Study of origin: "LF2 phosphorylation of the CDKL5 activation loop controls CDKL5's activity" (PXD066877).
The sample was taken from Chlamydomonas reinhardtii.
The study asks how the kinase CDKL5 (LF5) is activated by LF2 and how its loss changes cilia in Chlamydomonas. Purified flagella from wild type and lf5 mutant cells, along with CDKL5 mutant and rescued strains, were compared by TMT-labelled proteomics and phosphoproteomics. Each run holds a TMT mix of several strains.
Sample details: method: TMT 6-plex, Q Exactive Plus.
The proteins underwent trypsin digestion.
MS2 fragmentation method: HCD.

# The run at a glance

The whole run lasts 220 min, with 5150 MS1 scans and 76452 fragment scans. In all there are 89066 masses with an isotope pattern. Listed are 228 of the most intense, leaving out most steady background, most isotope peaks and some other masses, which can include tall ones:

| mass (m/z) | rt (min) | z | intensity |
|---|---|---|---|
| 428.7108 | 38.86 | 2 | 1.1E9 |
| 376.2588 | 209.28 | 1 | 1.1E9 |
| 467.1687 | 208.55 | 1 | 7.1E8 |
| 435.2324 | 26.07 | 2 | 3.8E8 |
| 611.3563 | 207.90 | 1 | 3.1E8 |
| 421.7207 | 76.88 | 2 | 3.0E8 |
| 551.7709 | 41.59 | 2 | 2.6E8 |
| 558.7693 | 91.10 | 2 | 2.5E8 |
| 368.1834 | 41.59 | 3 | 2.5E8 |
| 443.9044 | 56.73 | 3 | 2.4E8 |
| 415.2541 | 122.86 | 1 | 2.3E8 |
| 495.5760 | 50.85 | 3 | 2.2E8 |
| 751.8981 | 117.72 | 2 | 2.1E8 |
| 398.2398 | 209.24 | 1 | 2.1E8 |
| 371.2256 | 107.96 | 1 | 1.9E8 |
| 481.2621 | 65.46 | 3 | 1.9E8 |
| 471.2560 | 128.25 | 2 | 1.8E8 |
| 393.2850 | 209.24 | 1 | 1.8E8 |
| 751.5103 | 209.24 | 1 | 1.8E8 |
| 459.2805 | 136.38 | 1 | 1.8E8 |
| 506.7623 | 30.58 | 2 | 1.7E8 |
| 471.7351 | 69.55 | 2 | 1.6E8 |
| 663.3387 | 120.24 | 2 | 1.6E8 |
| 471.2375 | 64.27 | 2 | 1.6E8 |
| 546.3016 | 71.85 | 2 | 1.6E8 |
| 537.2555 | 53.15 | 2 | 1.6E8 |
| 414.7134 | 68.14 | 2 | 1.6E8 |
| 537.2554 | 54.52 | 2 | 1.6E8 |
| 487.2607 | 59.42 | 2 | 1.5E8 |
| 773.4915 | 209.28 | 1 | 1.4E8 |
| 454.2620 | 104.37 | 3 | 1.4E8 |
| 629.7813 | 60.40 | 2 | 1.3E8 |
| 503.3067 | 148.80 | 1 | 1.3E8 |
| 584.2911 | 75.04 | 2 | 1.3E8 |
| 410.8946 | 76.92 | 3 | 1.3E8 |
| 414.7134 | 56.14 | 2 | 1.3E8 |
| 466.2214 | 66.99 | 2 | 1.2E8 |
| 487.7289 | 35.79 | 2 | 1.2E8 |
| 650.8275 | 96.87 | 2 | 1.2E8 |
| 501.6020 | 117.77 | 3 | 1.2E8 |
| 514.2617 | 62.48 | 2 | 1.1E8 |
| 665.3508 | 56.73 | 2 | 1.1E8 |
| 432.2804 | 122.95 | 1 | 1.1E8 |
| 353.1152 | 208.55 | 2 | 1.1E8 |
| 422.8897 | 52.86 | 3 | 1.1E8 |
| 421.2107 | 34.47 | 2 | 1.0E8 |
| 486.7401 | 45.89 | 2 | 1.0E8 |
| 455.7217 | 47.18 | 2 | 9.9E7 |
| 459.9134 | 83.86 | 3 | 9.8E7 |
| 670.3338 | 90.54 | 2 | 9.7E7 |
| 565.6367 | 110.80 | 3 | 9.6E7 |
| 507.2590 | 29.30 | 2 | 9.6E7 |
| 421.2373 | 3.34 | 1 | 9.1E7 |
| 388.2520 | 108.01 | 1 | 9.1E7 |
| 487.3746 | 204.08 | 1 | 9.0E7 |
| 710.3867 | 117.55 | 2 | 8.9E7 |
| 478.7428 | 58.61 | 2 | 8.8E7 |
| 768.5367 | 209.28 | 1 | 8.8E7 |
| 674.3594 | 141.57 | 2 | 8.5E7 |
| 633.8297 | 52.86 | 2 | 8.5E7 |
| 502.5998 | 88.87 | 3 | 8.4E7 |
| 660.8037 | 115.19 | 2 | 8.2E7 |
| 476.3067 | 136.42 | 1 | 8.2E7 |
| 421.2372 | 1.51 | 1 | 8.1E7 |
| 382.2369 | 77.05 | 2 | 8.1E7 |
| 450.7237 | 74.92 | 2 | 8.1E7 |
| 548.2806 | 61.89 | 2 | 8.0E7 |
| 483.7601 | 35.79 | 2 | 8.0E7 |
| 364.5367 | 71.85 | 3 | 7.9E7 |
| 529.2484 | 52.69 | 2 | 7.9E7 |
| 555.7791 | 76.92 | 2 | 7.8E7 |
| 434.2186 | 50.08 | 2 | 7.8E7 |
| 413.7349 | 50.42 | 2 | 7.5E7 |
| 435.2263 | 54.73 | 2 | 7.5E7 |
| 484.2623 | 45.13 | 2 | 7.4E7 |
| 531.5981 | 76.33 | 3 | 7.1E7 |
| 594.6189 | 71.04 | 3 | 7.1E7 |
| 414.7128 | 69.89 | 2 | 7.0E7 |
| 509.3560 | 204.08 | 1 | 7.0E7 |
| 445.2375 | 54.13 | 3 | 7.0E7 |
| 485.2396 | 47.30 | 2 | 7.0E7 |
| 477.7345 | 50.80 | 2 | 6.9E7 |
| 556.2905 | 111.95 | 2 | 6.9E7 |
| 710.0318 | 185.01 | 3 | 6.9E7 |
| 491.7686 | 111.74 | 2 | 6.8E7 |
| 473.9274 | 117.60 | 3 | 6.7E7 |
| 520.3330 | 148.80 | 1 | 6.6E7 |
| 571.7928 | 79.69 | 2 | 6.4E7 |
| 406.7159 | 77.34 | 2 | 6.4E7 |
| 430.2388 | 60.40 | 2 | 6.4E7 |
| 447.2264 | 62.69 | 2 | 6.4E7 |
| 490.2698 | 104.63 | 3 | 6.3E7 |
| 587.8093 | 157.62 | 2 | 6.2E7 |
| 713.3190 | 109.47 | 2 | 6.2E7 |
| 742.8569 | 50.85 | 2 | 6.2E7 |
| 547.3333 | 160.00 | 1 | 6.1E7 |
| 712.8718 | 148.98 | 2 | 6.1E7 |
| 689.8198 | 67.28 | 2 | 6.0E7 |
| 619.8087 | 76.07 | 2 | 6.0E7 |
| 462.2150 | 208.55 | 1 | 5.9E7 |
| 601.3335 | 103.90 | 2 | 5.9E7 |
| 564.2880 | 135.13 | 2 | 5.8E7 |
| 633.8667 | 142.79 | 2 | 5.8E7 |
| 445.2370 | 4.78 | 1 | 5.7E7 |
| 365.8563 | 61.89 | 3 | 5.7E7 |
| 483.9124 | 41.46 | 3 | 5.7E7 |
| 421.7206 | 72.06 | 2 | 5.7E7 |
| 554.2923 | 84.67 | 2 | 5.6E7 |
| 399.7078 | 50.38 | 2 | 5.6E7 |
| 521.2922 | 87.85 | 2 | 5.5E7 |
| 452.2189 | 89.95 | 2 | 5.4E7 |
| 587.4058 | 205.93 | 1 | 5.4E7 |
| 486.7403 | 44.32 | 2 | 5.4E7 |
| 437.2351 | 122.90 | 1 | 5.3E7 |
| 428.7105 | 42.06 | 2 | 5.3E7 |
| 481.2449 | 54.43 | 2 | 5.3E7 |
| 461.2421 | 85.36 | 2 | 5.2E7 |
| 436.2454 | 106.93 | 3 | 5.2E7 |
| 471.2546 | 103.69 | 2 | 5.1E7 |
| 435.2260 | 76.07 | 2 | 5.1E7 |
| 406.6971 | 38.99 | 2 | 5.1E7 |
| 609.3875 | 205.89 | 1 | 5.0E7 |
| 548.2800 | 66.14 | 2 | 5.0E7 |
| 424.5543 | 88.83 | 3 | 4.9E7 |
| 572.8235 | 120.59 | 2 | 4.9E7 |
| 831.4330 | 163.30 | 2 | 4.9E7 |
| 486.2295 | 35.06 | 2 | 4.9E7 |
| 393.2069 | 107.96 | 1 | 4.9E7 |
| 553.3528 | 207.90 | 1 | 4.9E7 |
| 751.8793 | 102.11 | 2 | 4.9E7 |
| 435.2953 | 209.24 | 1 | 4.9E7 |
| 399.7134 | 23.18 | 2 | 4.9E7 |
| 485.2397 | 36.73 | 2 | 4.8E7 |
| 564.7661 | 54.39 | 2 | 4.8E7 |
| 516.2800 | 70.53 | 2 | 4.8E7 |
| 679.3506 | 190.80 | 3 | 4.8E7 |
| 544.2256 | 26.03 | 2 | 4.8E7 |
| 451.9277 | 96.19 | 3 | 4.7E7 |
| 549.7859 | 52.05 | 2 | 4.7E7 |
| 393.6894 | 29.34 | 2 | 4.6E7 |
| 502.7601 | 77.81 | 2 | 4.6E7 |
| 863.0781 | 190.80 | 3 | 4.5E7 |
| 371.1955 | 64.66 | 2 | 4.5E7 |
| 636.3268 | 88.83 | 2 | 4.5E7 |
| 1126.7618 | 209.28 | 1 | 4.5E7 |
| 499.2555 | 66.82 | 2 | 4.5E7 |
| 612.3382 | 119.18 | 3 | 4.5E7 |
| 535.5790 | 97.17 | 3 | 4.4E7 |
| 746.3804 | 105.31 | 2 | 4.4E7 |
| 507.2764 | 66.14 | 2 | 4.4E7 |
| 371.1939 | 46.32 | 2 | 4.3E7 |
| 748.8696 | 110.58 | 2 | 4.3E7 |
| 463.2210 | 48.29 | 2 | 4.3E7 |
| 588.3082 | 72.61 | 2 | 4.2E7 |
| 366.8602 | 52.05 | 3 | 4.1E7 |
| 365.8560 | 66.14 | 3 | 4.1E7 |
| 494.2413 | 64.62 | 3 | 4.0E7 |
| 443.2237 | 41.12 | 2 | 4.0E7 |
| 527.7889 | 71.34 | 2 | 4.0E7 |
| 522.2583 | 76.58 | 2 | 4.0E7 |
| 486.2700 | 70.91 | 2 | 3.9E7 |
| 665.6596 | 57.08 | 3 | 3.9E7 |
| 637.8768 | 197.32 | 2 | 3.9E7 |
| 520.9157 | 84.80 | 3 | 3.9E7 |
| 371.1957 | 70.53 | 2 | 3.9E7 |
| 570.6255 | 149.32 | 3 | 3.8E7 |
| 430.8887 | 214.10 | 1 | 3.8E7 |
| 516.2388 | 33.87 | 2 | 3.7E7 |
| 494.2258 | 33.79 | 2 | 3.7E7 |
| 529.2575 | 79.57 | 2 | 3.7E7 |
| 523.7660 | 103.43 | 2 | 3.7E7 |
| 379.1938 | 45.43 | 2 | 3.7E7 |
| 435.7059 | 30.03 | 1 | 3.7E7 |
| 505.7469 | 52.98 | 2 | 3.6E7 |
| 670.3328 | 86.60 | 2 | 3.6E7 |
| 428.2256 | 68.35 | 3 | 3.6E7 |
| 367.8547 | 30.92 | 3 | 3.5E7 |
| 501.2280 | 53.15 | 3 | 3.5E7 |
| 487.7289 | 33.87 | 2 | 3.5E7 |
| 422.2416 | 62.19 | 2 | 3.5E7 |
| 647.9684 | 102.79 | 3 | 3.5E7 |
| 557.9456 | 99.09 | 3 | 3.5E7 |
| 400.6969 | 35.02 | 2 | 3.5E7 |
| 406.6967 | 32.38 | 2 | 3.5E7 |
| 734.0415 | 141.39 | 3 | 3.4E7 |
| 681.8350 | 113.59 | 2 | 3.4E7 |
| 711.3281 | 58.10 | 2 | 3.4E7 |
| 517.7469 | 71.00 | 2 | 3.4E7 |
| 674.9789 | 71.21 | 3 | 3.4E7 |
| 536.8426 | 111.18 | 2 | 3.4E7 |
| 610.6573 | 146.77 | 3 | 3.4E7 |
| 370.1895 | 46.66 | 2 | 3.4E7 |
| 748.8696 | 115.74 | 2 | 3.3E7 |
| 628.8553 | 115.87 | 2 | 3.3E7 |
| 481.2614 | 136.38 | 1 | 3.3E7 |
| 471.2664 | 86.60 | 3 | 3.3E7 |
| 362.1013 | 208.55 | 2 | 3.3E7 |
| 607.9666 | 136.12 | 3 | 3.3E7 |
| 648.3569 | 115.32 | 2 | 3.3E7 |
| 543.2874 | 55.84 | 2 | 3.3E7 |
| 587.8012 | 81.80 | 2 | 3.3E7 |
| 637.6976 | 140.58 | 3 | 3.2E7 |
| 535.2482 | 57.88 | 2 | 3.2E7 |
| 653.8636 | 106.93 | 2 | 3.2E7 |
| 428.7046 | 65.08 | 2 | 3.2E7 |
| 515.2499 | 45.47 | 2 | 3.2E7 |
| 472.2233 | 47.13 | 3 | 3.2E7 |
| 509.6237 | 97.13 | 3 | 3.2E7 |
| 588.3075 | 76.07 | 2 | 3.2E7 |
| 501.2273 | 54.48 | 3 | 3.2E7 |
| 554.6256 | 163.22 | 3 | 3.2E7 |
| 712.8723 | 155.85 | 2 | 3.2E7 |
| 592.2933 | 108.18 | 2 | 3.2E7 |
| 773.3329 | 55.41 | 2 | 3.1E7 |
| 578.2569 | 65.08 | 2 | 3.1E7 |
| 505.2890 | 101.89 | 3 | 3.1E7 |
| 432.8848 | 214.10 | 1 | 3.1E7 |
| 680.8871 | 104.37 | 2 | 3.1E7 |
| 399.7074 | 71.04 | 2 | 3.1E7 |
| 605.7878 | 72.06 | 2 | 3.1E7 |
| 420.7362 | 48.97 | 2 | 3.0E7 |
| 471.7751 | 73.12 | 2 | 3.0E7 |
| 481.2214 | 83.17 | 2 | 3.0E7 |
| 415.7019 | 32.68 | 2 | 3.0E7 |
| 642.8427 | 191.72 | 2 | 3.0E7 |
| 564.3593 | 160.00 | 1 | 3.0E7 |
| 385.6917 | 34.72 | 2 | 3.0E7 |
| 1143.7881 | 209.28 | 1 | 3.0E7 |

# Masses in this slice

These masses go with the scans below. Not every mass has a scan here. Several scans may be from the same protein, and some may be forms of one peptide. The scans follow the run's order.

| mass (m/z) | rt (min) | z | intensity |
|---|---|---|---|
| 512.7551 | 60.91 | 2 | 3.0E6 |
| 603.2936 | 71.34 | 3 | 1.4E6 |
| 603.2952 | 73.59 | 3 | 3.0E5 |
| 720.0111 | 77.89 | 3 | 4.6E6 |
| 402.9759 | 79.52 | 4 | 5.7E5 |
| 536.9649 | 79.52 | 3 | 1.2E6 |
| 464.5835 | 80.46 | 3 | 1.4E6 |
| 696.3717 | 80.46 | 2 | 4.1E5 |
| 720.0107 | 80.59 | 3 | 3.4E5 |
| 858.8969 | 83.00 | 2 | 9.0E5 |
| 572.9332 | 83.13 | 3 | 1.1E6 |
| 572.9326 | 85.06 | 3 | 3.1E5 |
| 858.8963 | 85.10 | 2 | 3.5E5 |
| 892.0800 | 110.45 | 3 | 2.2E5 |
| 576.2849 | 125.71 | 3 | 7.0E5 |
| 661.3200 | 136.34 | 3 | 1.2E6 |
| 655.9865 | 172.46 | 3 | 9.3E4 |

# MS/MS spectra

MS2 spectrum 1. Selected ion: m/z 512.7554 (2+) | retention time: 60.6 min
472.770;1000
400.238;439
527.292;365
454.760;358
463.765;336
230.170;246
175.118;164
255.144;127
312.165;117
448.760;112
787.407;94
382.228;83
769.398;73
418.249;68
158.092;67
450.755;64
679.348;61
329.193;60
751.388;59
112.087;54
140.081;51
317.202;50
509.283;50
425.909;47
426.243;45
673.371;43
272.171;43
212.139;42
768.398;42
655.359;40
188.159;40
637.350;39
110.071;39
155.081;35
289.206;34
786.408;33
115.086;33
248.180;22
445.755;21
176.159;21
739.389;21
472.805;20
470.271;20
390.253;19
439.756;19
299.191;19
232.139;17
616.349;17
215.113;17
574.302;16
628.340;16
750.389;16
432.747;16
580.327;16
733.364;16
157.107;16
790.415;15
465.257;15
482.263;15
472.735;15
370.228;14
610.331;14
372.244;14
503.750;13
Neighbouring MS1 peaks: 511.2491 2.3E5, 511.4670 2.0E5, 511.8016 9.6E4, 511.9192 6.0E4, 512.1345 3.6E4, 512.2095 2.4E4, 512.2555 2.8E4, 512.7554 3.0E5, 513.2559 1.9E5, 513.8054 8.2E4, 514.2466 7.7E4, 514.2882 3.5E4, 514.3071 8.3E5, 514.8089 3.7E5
Peaks accounted for: 175.118 (y1), 272.171 (y2), 329.193 (y3), 527.292 (y5), 317.202 (b1), 157.107 (y1-18), 158.092 (y1-17), 255.144 (y2-17), 312.165 (y3-17), 509.283 (y5-18), 610.331 (y6-98), 400.238 (b2-98), 655.359 (b5-98), 289.206 (a1), 463.765 (p-98^2+), 503.750 (p-18^2+), 112.087 (immonium R-17), 230.170 (whole tag)
Suggested sequence: (tmt)-ST(ph)PTGPR 0.95
From: Uncharacterized protein (CHLRE_01g049300v5, A0A2K3E7X6)

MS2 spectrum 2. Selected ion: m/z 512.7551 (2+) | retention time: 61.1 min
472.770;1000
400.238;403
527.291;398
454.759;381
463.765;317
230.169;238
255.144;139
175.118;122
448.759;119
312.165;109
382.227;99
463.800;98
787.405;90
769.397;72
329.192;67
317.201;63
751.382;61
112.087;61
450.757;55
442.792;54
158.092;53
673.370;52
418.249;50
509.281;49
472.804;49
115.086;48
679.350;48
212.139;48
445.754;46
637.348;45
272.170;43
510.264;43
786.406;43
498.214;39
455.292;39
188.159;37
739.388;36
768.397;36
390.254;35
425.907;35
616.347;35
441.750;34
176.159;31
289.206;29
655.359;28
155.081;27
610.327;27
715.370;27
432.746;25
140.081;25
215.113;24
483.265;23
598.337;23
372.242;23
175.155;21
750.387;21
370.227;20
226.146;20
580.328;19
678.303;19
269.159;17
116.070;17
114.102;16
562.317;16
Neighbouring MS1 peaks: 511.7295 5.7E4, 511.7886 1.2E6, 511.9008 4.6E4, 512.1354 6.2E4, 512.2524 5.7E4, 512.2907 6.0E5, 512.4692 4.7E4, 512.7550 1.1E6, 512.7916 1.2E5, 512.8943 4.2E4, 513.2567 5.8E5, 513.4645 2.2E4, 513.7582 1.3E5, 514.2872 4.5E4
Same precursor as scan 1. The peaks in common include scan 1's b1, y1, y2, y3 and y5.
Peaks accounted for: 175.118 (y1), 272.170 (y2), 329.192 (y3), 527.291 (y5), 317.201 (b1), 498.214 (b2), 158.092 (y1-17), 255.144 (y2-17), 312.165 (y3-17), 509.281 (y5-18), 510.264 (y5-17), 610.327 (y6-98), 400.238 (b2-98), 598.337 (b4-98), 678.303 (b4-18), 655.359 (b5-98), 289.206 (a1), 463.765 (p-98^2+), 112.087 (immonium R-17), 230.169 (whole tag)
Suggested sequence: (tmt)-ST(ph)PTGPR 0.98
From: Uncharacterized protein (CHLRE_01g049300v5, A0A2K3E7X6)

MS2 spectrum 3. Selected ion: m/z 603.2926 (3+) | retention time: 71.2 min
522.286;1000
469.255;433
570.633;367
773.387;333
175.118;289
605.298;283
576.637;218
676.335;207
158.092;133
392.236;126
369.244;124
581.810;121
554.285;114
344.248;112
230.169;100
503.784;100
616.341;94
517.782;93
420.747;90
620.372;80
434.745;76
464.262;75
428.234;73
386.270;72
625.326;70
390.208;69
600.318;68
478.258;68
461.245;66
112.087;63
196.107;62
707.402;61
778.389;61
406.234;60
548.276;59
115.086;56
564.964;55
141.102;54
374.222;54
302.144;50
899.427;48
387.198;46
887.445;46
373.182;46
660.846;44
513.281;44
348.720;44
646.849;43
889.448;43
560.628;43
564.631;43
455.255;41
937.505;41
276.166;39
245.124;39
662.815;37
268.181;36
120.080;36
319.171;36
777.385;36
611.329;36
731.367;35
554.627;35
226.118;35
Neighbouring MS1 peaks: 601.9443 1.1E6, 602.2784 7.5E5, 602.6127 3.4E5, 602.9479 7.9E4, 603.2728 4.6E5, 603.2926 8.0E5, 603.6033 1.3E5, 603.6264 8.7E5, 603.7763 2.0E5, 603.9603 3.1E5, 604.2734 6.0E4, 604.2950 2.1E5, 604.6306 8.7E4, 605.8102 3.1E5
Peaks accounted for: 175.118 (y1), 319.171 (y3), 390.208 (y4), 461.245 (y5), 548.276 (y6), 605.298 (y7), 676.335 (y8), 773.387 (y9), 387.198 (y9^2+), 386.270 (b1), 406.234 (b6^2+), 434.745 (b7^2+), 158.092 (y1-17), 245.124 (y2-17), 302.144 (y3-17), 373.182 (y4-17), 899.427 (y11-98), 662.815 (y16-98^2+), 620.372 (b4-17), 707.402 (b5-17), 937.505 (b8-98), 469.255 (b8-98^2+), 517.782 (b9-98^2+), 581.810 (b11-98^2+), 625.326 (b12-98^2+), 660.846 (b13-98^2+), 570.633 (p-98^3+), 226.118 (internal-PAG), 112.087 (immonium R-17), 230.169 (whole tag)
Suggested sequence: (tmt)-RPPGSSGS(ph)PAGSAAGSR 0.99
From: Uncharacterized protein (CHLRE_01g049300v5, A0A2K3E7X6)

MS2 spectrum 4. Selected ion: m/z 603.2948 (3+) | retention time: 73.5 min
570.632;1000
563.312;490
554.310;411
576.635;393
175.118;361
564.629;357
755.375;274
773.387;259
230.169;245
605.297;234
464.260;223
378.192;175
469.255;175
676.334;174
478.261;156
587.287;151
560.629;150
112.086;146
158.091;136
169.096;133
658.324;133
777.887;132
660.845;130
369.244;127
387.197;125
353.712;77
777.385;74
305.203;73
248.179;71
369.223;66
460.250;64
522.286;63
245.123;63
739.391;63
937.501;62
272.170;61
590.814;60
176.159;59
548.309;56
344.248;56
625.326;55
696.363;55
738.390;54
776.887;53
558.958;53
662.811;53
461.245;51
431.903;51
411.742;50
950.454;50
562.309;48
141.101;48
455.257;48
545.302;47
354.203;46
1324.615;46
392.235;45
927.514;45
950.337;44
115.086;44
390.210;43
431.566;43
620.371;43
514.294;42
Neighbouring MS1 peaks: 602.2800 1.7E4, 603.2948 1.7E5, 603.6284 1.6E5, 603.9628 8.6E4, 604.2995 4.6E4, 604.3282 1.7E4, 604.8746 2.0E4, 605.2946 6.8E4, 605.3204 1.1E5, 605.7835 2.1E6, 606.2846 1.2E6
Same precursor as scan 3, but 2 min later. A modification may sit on another residue here, which would move the fragments between the two sites. The peaks in common include scan 3's y1, y4, y5, y7, y8, y9 and y9^2+.
Peaks accounted for: 175.118 (y1), 390.210 (y4), 461.245 (y5), 605.297 (y7), 676.334 (y8), 773.387 (y9), 387.197 (y9^2+), 158.091 (y1-17), 245.123 (y2-17), 587.287 (y7-18), 658.324 (y8-18), 755.375 (y9-18), 378.192 (y9-18^2+), 1324.615 (y16-98), 662.811 (y16-98^2+), 620.371 (b4-17), 353.712 (b5-98^2+), 937.501 (b8-98), 469.255 (b8-98^2+), 625.326 (b12-98^2+), 660.845 (b13-98^2+), 696.363 (b14-98^2+), 570.632 (p-98^3+), 141.101 (internal-PA-28), 169.096 (internal-PA), 112.086 (immonium R-17), 230.169 (whole tag)
Suggested sequence: (tmt)-RPPGS(ph)SGSPAGSAAGSR 0.55; or (tmt)-RPPGSSGS(ph)PAGSAAGSR 0.35
The peaks do not settle the modification site.
From: Uncharacterized protein (CHLRE_01g049300v5, A0A2K3E7X6)

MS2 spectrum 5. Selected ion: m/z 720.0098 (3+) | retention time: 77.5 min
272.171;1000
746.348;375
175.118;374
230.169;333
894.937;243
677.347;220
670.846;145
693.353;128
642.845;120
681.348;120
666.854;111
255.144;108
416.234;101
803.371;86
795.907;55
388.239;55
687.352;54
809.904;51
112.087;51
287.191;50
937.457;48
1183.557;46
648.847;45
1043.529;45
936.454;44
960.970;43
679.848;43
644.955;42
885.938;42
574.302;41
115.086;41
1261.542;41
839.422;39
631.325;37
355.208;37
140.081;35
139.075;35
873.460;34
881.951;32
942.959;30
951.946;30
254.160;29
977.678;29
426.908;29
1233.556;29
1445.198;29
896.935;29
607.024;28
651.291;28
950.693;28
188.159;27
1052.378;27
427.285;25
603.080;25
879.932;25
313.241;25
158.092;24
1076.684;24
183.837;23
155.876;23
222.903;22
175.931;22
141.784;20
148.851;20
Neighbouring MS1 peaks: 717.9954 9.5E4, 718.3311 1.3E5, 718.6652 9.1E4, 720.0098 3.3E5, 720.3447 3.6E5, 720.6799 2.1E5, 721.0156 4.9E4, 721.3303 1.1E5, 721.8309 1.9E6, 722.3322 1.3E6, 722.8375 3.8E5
Peaks accounted for: 175.118 (y1), 272.171 (y2), 287.191 (b1), 416.234 (b2), 574.302 (b4), 631.325 (b5), 746.348 (b6), 803.371 (b7), 1261.542 (b12), 809.904 (b13^2+), 158.092 (y1-17), 254.160 (y2-18), 255.144 (y2-17), 355.208 (y3-98), 894.937 (b15-98^2+), 388.239 (a2), 1233.556 (a12), 687.352 (p-98^3+), 112.087 (immonium R-17), 230.169 (whole tag)
Suggested sequence: (tmt)-GEGTGDGSGQGEK(tmt)ST(ph)PR 0.98
From: Uncharacterized protein (CHLRE_01g049300v5, A0A2K3E7X6)

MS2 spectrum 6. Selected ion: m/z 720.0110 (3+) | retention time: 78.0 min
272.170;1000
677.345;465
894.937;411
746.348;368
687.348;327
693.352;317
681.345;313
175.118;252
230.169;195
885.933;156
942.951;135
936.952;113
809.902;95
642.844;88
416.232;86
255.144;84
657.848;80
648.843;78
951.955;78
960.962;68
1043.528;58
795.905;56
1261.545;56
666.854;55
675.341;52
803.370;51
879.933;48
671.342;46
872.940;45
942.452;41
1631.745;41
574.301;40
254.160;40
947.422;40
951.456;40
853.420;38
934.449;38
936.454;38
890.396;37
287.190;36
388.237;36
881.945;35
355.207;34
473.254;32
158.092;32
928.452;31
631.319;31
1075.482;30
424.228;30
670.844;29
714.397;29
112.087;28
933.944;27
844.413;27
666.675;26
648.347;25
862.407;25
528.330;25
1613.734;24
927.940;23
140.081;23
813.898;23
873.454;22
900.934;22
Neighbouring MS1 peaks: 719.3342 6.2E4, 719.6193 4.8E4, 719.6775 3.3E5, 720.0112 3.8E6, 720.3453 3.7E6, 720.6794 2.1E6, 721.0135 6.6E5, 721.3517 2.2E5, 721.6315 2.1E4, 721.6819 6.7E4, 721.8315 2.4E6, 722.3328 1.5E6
The same precursor as scan 5. The peaks in common include scan 5's b4, b5, b6, b7, b12, b13^2+, y1 and y2.
Peaks accounted for: 175.118 (y1), 272.170 (y2), 287.190 (b1), 416.232 (b2), 473.254 (b3), 574.301 (b4), 631.319 (b5), 746.348 (b6), 803.370 (b7), 890.396 (b8), 947.422 (b9), 1075.482 (b10), 1261.545 (b12), 809.902 (b13^2+), 853.420 (b14^2+), 158.092 (y1-17), 254.160 (y2-18), 255.144 (y2-17), 355.207 (y3-98), 657.848 (y11-98^2+), 844.413 (b14-18^2+), 894.937 (b15-98^2+), 388.237 (a2), 862.407 (a8), 687.348 (p-98^3+), 112.087 (immonium R-17), 230.169 (whole tag)
Suggested sequence: (tmt)-GEGTGDGSGQGEK(tmt)ST(ph)PR 0.98
From: Uncharacterized protein (CHLRE_01g049300v5, A0A2K3E7X6)

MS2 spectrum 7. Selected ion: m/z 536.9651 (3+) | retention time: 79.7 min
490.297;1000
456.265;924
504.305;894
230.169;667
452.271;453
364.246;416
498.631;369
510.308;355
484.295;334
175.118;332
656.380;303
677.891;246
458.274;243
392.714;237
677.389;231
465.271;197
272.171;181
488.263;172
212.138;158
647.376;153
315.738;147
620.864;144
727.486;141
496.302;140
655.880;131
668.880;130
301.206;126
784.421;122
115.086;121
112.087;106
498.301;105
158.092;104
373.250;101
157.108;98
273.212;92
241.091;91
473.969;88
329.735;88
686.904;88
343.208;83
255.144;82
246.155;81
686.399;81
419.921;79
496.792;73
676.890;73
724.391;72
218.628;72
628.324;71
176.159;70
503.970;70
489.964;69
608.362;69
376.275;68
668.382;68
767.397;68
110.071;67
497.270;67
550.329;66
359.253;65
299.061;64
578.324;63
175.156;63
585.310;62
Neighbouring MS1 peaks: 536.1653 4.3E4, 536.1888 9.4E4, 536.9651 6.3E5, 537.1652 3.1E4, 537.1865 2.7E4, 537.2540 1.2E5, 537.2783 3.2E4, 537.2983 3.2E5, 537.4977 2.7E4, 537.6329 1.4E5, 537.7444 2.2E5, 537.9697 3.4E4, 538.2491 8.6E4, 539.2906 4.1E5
Peaks accounted for: 175.118 (y1), 272.171 (y2), 784.421 (y6), 392.714 (y6^2+), 301.206 (b1), 329.735 (b2^2+), 157.108 (y1-18), 158.092 (y1-17), 255.144 (y2-17), 510.308 (y4-17), 767.397 (y6-17), 727.486 (b3-98), 364.246 (b3-98^2+), 273.212 (a1), 504.305 (p-98^3+), 112.087 (immonium R-17), 230.169 (whole tag)
Suggested sequence: (tmt)-AK(tmt)S(ph)PC(cam)VRPR 0.98
From: Uncharacterized protein (CHLRE_01g049300v5, A0A2K3E7X6)

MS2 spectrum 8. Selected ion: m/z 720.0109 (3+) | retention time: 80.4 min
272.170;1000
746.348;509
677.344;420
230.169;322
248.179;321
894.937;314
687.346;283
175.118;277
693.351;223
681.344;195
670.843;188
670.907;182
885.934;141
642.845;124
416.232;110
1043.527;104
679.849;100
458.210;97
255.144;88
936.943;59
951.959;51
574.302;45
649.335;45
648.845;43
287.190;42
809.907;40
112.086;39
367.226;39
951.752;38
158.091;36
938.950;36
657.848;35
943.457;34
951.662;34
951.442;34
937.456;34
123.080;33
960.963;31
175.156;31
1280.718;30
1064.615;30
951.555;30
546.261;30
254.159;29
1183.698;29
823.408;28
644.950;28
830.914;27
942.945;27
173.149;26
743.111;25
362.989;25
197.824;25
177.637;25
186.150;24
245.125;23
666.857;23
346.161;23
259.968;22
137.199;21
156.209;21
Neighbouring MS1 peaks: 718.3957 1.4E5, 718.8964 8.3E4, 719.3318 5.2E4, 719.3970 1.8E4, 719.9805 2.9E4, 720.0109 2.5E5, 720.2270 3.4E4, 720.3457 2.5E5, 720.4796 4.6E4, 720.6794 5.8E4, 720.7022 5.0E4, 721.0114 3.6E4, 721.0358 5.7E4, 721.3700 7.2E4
Same precursor as scan 6, but 2 min later. Shared peaks include scan 6's b1, b2, b4, b6, b13^2+, y1 and y2.
Peaks accounted for: 175.118 (y1), 272.170 (y2), 287.190 (b1), 416.232 (b2), 574.302 (b4), 746.348 (b6), 809.907 (b13^2+), 158.091 (y1-17), 254.159 (y2-18), 255.144 (y2-17), 657.848 (y11-98^2+), 894.937 (b15-98^2+), 943.457 (b16-98^2+), 687.346 (p-98^3+), 112.086 (immonium R-17), 230.169 (whole tag)
Suggested sequence: (tmt)-GEGTGDGSGQGEK(tmt)ST(ph)PR 0.85
From: Uncharacterized protein (CHLRE_01g049300v5, A0A2K3E7X6)

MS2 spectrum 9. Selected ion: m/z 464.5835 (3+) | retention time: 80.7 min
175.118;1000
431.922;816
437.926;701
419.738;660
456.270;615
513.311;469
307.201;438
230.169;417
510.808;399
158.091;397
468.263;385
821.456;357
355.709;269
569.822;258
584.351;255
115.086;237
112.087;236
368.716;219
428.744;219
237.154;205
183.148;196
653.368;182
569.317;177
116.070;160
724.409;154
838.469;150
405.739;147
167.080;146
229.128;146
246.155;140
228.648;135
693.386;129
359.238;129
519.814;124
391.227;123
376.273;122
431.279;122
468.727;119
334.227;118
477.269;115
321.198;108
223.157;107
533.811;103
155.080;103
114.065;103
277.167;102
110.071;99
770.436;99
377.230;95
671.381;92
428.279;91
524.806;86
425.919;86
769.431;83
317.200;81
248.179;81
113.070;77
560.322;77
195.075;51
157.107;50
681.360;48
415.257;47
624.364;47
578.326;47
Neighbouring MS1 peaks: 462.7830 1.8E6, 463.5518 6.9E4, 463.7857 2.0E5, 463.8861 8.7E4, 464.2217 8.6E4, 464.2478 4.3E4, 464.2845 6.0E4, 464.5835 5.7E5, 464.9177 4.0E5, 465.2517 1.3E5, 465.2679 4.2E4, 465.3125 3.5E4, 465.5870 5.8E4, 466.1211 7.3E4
Peaks accounted for: 175.118 (y1), 246.155 (y2), 359.238 (y3), 228.648 (y4^2+), 513.311 (y5), 584.351 (y6), 317.200 (b1), 237.154 (b2^2+), 321.198 (b4^2+), 468.727 (b7^2+), 157.107 (y1-18), 158.091 (y1-17), 229.128 (y2-17), 653.368 (y7-98), 724.409 (y8-98), 821.456 (y9-98), 456.270 (b2-17), 277.167 (b3-17^2+), 624.364 (b4-17), 355.709 (b5-98^2+), 391.227 (b6-98^2+), 838.469 (b7-98), 419.738 (b7-98^2+), 468.263 (b8-98^2+), 524.806 (b9-98^2+), 560.322 (b10-98^2+), 431.922 (p-98^3+), 155.080 (internal-GP), 112.087 (immonium R-17), 230.169 (whole tag)
Suggested sequence: (tmt)-SRPAS(ph)AGPIAR 0.99
From: Uncharacterized protein (CHLRE_01g049300v5, A0A2K3E7X6)

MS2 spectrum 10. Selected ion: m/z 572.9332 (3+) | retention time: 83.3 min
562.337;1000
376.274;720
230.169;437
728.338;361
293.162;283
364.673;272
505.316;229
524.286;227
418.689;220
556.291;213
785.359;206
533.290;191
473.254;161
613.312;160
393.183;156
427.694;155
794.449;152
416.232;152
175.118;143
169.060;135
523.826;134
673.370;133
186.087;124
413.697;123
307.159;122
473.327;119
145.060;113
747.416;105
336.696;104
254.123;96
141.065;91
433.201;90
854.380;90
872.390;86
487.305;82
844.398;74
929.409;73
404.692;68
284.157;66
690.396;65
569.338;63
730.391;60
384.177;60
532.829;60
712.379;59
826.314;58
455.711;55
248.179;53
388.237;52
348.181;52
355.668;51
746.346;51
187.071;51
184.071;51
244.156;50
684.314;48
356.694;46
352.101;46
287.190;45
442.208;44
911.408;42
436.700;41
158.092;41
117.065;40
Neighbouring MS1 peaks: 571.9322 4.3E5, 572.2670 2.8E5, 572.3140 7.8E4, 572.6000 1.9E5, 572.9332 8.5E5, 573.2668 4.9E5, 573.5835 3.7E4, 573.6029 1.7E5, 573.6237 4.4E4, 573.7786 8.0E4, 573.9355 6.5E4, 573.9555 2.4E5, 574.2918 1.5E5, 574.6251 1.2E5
Against scan 6, this peptide measures about 441.23 Da lighter. The peaks in common include that scan's b1, b2 and b3.
Peaks accounted for: 376.274 (y1), 505.316 (y2), 562.337 (y3), 690.396 (y4), 747.416 (y5), 287.190 (b1), 416.232 (b2), 473.254 (b3), 826.314 (b6), 487.305 (y2-18), 244.156 (y2-18^2+), 673.370 (y4-17), 336.696 (y4-18^2+), 730.391 (y5-17), 556.291 (b4-98), 613.312 (b5-98), 728.338 (b6-98), 785.359 (b7-98), 872.390 (b8-98), 929.409 (b9-98), 388.237 (a2), 117.065 (internal-GS-28), 145.060 (internal-GS), 158.092 (internal-GQ-28), 169.060 (internal-EG-18), 186.087 (internal-GQ), 187.071 (internal-EG), 230.169 (whole tag)
Suggested sequence: (tmt)-GEGT(ph)GDGSGQGEK(tmt) 0.99
From: Uncharacterized protein (CHLRE_01g049300v5, A0A2K3E7X6)

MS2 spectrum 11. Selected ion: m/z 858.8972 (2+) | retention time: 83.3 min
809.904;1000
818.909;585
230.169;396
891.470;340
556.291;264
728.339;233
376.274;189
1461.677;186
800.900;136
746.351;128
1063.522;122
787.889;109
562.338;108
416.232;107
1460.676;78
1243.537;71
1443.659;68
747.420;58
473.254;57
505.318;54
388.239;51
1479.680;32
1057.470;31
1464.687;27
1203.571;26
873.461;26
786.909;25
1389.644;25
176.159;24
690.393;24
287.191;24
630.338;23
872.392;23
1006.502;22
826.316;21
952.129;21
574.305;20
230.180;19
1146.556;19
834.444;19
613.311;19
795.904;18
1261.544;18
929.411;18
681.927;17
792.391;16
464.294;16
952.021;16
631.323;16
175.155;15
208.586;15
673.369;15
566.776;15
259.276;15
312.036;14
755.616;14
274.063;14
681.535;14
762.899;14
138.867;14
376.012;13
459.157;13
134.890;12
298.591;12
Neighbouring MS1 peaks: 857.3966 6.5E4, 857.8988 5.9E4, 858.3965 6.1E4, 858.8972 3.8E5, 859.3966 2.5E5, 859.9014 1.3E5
Same neutral mass as scan 10, at another charge and at about the same time. Shared peaks include scan 10's b2, b3, b6, y1, y2, y3, y4 and y5.
Peaks accounted for: 376.274 (y1), 505.318 (y2), 562.338 (y3), 690.393 (y4), 747.420 (y5), 834.444 (y6), 891.470 (y7), 1006.502 (y8), 1063.522 (y9), 287.191 (b1), 416.232 (b2), 473.254 (b3), 826.316 (b6), 673.369 (y4-17), 873.461 (y7-18), 1146.556 (y10-98), 1203.571 (y11-98), 556.291 (b4-98), 613.311 (b5-98), 728.339 (b6-98), 872.392 (b8-98), 929.411 (b9-98), 1057.470 (b10-98), 1243.537 (b12-98), 388.239 (a2), 809.904 (p-98^2+), 230.169 (whole tag)
Suggested sequence: (tmt)-GEGT(ph)GDGSGQGEK(tmt) 0.99
From: Uncharacterized protein (CHLRE_01g049300v5, A0A2K3E7X6)

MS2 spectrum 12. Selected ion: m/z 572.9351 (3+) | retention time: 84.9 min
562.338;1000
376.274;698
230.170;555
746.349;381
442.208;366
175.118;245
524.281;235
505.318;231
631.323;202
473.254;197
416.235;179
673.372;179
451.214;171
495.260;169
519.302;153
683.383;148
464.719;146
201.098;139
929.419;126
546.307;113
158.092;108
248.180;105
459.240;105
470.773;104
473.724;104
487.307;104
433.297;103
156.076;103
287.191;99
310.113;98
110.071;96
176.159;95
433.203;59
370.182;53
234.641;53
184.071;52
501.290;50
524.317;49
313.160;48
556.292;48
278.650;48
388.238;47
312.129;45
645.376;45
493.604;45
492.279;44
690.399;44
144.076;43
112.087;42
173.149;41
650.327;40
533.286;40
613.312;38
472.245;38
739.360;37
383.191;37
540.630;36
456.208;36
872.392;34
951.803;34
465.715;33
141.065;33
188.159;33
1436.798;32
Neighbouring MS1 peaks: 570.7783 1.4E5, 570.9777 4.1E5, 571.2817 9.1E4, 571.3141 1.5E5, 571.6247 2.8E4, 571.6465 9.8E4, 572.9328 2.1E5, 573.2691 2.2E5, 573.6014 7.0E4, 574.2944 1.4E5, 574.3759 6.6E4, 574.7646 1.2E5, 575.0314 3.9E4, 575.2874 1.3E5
Same neutral mass as scan 11, at another charge, but 2 min later. A modification may sit on another residue here, which would move the fragments between the two sites. Recurring here: that scan's b1, b2, b3, y1, y2, y3 and y4.
Peaks accounted for: 376.274 (y1), 505.318 (y2), 562.338 (y3), 690.399 (y4), 287.191 (b1), 416.235 (b2), 473.254 (b3), 631.323 (b5), 746.349 (b6), 487.307 (y2-18), 673.372 (y4-17), 556.292 (b4-18), 613.312 (b5-18), 872.392 (b8-98), 929.419 (b9-98), 388.238 (a2), 230.170 (whole tag)
Suggested sequence: (tmt)-GEGTGDGS(ph)GQGEK(tmt) 0.99
From: Uncharacterized protein (CHLRE_01g049300v5, A0A2K3E7X6)

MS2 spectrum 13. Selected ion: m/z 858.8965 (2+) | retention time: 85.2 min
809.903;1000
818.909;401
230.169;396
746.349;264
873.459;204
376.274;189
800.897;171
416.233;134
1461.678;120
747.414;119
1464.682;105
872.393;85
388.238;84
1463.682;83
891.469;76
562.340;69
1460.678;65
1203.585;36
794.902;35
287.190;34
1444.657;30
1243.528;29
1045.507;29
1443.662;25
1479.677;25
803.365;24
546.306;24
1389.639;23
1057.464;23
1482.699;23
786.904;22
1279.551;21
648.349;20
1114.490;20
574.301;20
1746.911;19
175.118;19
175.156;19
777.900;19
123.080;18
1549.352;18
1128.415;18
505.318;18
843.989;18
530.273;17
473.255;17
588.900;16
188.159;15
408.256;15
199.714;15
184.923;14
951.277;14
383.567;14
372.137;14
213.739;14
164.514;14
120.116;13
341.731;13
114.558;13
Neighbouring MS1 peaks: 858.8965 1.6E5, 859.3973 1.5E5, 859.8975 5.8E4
Same neutral mass as scan 10, at another charge, but 2 min later. A modification may sit on another residue here, which would move the fragments between the two sites. Shared peaks include scan 10's b1, b2, b3, y1, y2, y3 and y5.
Peaks accounted for: 376.274 (y1), 505.318 (y2), 562.340 (y3), 747.414 (y5), 287.190 (b1), 416.233 (b2), 473.255 (b3), 574.301 (b4), 746.349 (b6), 803.365 (b7), 873.459 (y7-98), 1045.507 (y9-98), 1203.585 (y11-98), 872.393 (b8-98), 1057.464 (b10-98), 1114.490 (b11-98), 1243.528 (b12-98), 388.238 (a2), 546.306 (a4), 809.903 (p-98^2+), 230.169 (whole tag)
Suggested sequence: (tmt)-GEGTGDGS(ph)GQGEK(tmt) 0.99
From: Uncharacterized protein (CHLRE_01g049300v5, A0A2K3E7X6)

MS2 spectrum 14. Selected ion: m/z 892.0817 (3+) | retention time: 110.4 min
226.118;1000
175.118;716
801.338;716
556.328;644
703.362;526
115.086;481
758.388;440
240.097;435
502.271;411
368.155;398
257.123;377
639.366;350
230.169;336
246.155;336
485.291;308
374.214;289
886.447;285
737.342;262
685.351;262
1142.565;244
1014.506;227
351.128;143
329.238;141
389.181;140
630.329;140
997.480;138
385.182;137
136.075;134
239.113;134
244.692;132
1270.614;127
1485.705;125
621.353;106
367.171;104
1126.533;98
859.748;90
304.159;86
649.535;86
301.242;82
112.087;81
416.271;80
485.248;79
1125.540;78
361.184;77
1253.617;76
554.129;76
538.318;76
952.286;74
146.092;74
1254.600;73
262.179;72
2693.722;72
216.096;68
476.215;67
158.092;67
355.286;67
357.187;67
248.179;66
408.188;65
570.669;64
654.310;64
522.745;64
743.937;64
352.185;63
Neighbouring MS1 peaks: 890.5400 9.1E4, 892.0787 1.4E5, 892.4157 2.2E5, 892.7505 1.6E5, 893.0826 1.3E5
Peaks accounted for: 175.118 (y1), 246.155 (y2), 374.214 (y3), 502.271 (y4), 630.329 (y5), 758.388 (y6), 886.447 (y7), 1014.506 (y8), 1142.565 (y9), 1270.614 (y10), 1485.705 (y12), 329.238 (b1), 416.271 (b2), 654.310 (b4), 801.338 (b5), 158.092 (y1-17), 357.187 (y3-17), 485.248 (y4-17), 997.480 (y8-17), 1125.540 (y9-17), 485.291 (b3-98), 556.328 (b4-98), 703.362 (b5-98), 737.342 (b5-64), 301.242 (a1), 216.096 (internal-SQ), 226.118 (internal-PQ), 257.123 (internal-QQ), 385.182 (internal-QQQ), 389.181 (internal-PQY), 476.215 (internal-PQYS), 112.087 (immonium R-17), 136.075 (immonium Y), 230.169 (whole tag)
Suggested sequence: (tmt)-VSS(ph)AM(ox)PQYSQQQQQQQQQAR 0.95
From: Uncharacterized protein (CHLRE_01g049300v5, A0A2K3E7X6)

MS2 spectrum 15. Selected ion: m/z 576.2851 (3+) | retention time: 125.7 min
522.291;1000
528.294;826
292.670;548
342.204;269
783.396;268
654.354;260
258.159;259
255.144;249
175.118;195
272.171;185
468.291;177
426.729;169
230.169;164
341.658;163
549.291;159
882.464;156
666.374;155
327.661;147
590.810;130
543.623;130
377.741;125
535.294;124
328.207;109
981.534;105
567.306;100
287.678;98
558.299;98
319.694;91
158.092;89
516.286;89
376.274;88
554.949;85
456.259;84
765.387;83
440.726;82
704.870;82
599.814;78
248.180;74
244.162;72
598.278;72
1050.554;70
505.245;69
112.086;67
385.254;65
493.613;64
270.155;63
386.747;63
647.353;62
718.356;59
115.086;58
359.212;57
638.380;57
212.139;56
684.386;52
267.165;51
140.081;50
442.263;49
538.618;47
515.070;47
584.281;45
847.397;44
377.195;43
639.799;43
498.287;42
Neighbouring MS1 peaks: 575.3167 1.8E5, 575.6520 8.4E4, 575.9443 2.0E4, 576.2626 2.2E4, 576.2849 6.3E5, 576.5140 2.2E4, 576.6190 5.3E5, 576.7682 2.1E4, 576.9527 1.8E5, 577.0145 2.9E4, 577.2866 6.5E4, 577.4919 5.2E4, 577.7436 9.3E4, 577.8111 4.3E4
Peaks accounted for: 175.118 (y1), 272.171 (y2), 385.254 (y3), 718.356 (y6), 847.397 (y7), 359.212 (b1), 258.159 (b2^2+), 341.658 (b3^2+), 440.726 (b5^2+), 505.245 (b6^2+), 598.278 (b8^2+), 158.092 (y1-17), 255.144 (y2-17), 468.291 (y4-64), 654.354 (y6-64), 783.396 (y7-64), 882.464 (y8-64), 981.534 (y9-64), 498.287 (b2-17), 292.670 (b3-98^2+), 342.204 (b4-98^2+), 456.259 (b6-98^2+), 549.291 (b8-98^2+), 543.623 (p-98^3+), 554.949 (p-64^3+), 112.086 (immonium R-17), 230.169 (whole tag)
Suggested sequence: (tmt)-ERS(ph)VVEGEM(ox)LPR 0.99
From: Uncharacterized protein (CHLRE_01g049300v5, A0A2K3E7X6)

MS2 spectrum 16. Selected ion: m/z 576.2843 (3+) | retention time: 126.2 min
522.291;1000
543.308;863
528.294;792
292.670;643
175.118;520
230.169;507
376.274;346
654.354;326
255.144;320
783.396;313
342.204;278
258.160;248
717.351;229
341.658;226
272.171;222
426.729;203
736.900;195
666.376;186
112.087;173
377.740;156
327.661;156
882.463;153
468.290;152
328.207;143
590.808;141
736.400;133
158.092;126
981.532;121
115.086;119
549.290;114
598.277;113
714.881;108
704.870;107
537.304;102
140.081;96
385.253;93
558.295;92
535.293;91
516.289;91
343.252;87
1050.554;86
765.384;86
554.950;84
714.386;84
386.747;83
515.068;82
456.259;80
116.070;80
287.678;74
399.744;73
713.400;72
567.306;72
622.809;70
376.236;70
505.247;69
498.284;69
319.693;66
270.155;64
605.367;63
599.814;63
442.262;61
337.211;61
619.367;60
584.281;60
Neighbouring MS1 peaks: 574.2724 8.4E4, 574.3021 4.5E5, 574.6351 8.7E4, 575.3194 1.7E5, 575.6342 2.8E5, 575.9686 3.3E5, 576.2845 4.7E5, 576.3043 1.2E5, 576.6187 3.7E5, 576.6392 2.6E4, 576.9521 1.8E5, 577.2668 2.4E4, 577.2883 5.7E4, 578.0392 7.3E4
Same precursor as scan 15. The peaks in common include scan 15's b2^2+, b3^2+, b6^2+, b8^2+, y1, y2 and y3.
Peaks accounted for: 175.118 (y1), 272.171 (y2), 385.253 (y3), 258.160 (b2^2+), 341.658 (b3^2+), 505.247 (b6^2+), 598.277 (b8^2+), 158.092 (y1-17), 255.144 (y2-17), 468.290 (y4-64), 654.354 (y6-64), 783.396 (y7-64), 882.463 (y8-64), 981.532 (y9-64), 498.284 (b2-17), 292.670 (b3-98^2+), 342.204 (b4-98^2+), 456.259 (b6-98^2+), 549.290 (b8-98^2+), 622.809 (b9-98^2+), 554.950 (p-64^3+), 112.087 (immonium R-17), 230.169 (whole tag)
Suggested sequence: (tmt)-ERS(ph)VVEGEM(ox)LPR 0.99
From: Uncharacterized protein (CHLRE_01g049300v5, A0A2K3E7X6)

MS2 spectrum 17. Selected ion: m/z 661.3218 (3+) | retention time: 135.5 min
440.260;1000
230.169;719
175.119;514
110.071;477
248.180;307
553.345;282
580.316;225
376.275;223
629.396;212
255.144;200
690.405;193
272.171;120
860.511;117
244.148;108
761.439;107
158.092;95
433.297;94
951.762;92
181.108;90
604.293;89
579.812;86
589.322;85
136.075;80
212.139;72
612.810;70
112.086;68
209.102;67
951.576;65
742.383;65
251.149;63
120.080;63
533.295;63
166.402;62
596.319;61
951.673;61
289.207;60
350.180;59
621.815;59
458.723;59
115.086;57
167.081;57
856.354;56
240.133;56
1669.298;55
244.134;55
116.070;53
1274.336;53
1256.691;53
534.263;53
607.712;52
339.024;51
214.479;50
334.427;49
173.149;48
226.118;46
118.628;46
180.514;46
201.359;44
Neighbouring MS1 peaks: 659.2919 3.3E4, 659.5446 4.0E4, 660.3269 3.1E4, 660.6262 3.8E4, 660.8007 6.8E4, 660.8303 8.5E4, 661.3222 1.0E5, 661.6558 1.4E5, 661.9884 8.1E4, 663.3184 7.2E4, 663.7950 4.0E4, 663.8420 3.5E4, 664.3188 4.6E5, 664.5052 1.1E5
Peaks accounted for: 175.119 (y1), 272.171 (y2), 440.260 (y4), 553.345 (y5), 690.405 (y6), 761.439 (y7), 860.511 (y8), 158.092 (y1-17), 255.144 (y2-17), 604.293 (b4-98), 856.354 (b6-18), 289.207 (a1), 181.108 (internal-AH-28), 209.102 (internal-AH), 251.149 (internal-HL), 110.071 (immonium H), 112.086 (immonium R-17), 230.169 (whole tag)
Suggested sequence: (tmt)-SM(ox)S(ph)ATATM(ox)VAHLPAPR 0.50; or (tmt)-S(ph)M(ox)SATATM(ox)VAHLPAPR 0.35; or (tmt)-SM(ox)SAT(ph)ATM(ox)VAHLPAPR 0.10
The peaks do not settle the modification site.
From: Uncharacterized protein (CHLRE_01g049300v5, A0A2K3E7X6)

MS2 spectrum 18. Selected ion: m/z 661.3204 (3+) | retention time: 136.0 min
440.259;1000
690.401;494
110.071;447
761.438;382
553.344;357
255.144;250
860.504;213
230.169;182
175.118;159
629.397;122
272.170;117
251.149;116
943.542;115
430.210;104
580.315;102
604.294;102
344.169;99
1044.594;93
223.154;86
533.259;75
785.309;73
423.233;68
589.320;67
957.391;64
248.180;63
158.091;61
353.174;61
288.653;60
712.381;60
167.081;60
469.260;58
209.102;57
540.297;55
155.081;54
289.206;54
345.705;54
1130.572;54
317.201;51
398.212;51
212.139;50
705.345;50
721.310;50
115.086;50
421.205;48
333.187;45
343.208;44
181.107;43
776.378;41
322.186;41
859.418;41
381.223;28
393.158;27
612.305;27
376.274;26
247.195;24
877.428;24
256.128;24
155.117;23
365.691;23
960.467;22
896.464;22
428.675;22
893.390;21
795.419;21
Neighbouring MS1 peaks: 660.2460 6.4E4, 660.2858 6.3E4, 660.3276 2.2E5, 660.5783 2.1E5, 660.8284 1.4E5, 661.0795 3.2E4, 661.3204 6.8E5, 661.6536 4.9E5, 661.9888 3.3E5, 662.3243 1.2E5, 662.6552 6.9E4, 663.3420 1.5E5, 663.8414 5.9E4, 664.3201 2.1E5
Peaks accounted for: 175.118 (y1), 272.170 (y2), 343.208 (y3), 440.259 (y4), 553.344 (y5), 690.401 (y6), 345.705 (y6^2+), 761.438 (y7), 381.223 (y7^2+), 860.504 (y8), 317.201 (b1), 158.091 (y1-17), 255.144 (y2-17), 423.233 (y4-17), 943.542 (y9-64), 1044.594 (y10-64), 533.259 (b3-98), 604.294 (b4-98), 705.345 (b5-98), 785.309 (b5-18), 776.378 (b6-98), 877.428 (b7-98), 957.391 (b7-18), 289.206 (a1), 181.107 (internal-AH-28), 209.102 (internal-AH), 223.154 (internal-HL-28), 251.149 (internal-HL), 322.186 (internal-AHL), 110.071 (immonium H), 230.169 (whole tag)
Suggested sequence: (tmt)-SM(ox)S(ph)ATATM(ox)VAHLPAPR 0.90
From: Uncharacterized protein (CHLRE_01g049300v5, A0A2K3E7X6)

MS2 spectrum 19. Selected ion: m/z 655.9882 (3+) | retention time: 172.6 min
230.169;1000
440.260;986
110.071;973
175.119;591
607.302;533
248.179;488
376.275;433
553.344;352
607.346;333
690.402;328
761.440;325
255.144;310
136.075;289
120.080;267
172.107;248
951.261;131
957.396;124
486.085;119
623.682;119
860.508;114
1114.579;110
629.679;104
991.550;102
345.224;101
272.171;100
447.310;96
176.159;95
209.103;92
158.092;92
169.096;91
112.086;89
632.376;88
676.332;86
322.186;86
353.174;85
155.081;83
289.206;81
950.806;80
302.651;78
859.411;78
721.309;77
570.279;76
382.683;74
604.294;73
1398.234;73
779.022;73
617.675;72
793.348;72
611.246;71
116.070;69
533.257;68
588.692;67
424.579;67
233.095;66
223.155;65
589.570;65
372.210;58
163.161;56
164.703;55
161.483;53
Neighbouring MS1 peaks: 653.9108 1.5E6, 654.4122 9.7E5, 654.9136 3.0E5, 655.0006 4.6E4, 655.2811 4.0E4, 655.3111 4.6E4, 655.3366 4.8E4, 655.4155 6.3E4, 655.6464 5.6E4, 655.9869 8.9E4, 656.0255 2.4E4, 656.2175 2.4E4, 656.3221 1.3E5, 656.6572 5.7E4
Relative to scan 18, the neutral mass is about 16.00 Da lighter. Shared peaks include scan 18's y1, y2, y4, y5, y6, y7 and y8.
Peaks accounted for: 175.119 (y1), 272.171 (y2), 172.107 (y3^2+), 440.260 (y4), 553.344 (y5), 690.402 (y6), 761.440 (y7), 860.508 (y8), 991.550 (y9), 158.092 (y1-17), 255.144 (y2-17), 533.257 (b3-98), 604.294 (b4-98), 957.396 (b7-18), 289.206 (a1), 169.096 (internal-PA), 209.103 (internal-AH), 233.095 (internal-TM), 322.186 (internal-AHL), 110.071 (immonium H), 112.086 (immonium R-17), 230.169 (whole tag)
Suggested sequence: (tmt)-SM(ox)S(ph)ATATMVAHLPAPR 0.50; or (tmt)-S(ph)M(ox)SATATMVAHLPAPR 0.45
The peaks do not settle the modification site.
From: Uncharacterized protein (CHLRE_01g049300v5, A0A2K3E7X6)

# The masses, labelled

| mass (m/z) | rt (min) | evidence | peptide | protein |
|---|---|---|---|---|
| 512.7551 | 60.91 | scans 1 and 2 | (tmt)-ST(ph)PTGPR | Uncharacterized protein (A0A2K3E7X6) |
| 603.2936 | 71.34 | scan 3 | (tmt)-RPPGSSGS(ph)PAGSAAGSR | Uncharacterized protein (A0A2K3E7X6) |
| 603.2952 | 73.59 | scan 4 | (tmt)-RPPGS(ph)SGSPAGSAAGSR (site uncertain) | Uncharacterized protein (A0A2K3E7X6) |
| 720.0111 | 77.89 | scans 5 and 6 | (tmt)-GEGTGDGSGQGEK(tmt)ST(ph)PR | Uncharacterized protein (A0A2K3E7X6) |
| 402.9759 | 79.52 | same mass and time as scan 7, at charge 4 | (tmt)-AK(tmt)S(ph)PC(cam)VRPR | Uncharacterized protein (A0A2K3E7X6) |
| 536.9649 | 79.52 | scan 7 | (tmt)-AK(tmt)S(ph)PC(cam)VRPR | Uncharacterized protein (A0A2K3E7X6) |
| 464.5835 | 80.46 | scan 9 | (tmt)-SRPAS(ph)AGPIAR | Uncharacterized protein (A0A2K3E7X6) |
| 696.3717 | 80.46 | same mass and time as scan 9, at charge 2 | (tmt)-SRPAS(ph)AGPIAR | Uncharacterized protein (A0A2K3E7X6) |
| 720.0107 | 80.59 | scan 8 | (tmt)-GEGTGDGSGQGEK(tmt)ST(ph)PR | Uncharacterized protein (A0A2K3E7X6) |
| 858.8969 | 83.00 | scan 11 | (tmt)-GEGT(ph)GDGSGQGEK(tmt) | Uncharacterized protein (A0A2K3E7X6) |
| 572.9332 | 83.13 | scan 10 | (tmt)-GEGT(ph)GDGSGQGEK(tmt) | Uncharacterized protein (A0A2K3E7X6) |
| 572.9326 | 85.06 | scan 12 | (tmt)-GEGTGDGS(ph)GQGEK(tmt) | Uncharacterized protein (A0A2K3E7X6) |
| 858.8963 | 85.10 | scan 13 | (tmt)-GEGTGDGS(ph)GQGEK(tmt) | Uncharacterized protein (A0A2K3E7X6) |
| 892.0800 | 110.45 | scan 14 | (tmt)-VSS(ph)AM(ox)PQYSQQQQQQQQQAR | Uncharacterized protein (A0A2K3E7X6) |
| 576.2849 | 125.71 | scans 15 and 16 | (tmt)-ERS(ph)VVEGEM(ox)LPR | Uncharacterized protein (A0A2K3E7X6) |
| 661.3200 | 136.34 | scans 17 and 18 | (tmt)-SM(ox)S(ph)ATATM(ox)VAHLPAPR | Uncharacterized protein (A0A2K3E7X6) |
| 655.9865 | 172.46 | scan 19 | (tmt)-SM(ox)S(ph)ATATMVAHLPAPR (site uncertain) | Uncharacterized protein (A0A2K3E7X6) |

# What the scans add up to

- Scans 1, 2, 3, 4, 5, 6, 7, 8, 9, 10, 11, 12, 13, 14, 15, 16, 17, 18 and 19: 9 peptides of Uncharacterized protein (CHLRE_01g049300v5, A0A2K3E7X6). These scans cover residues 398-404, 415-423, 452-488, 491-506 and 774-813 of its 834 residues.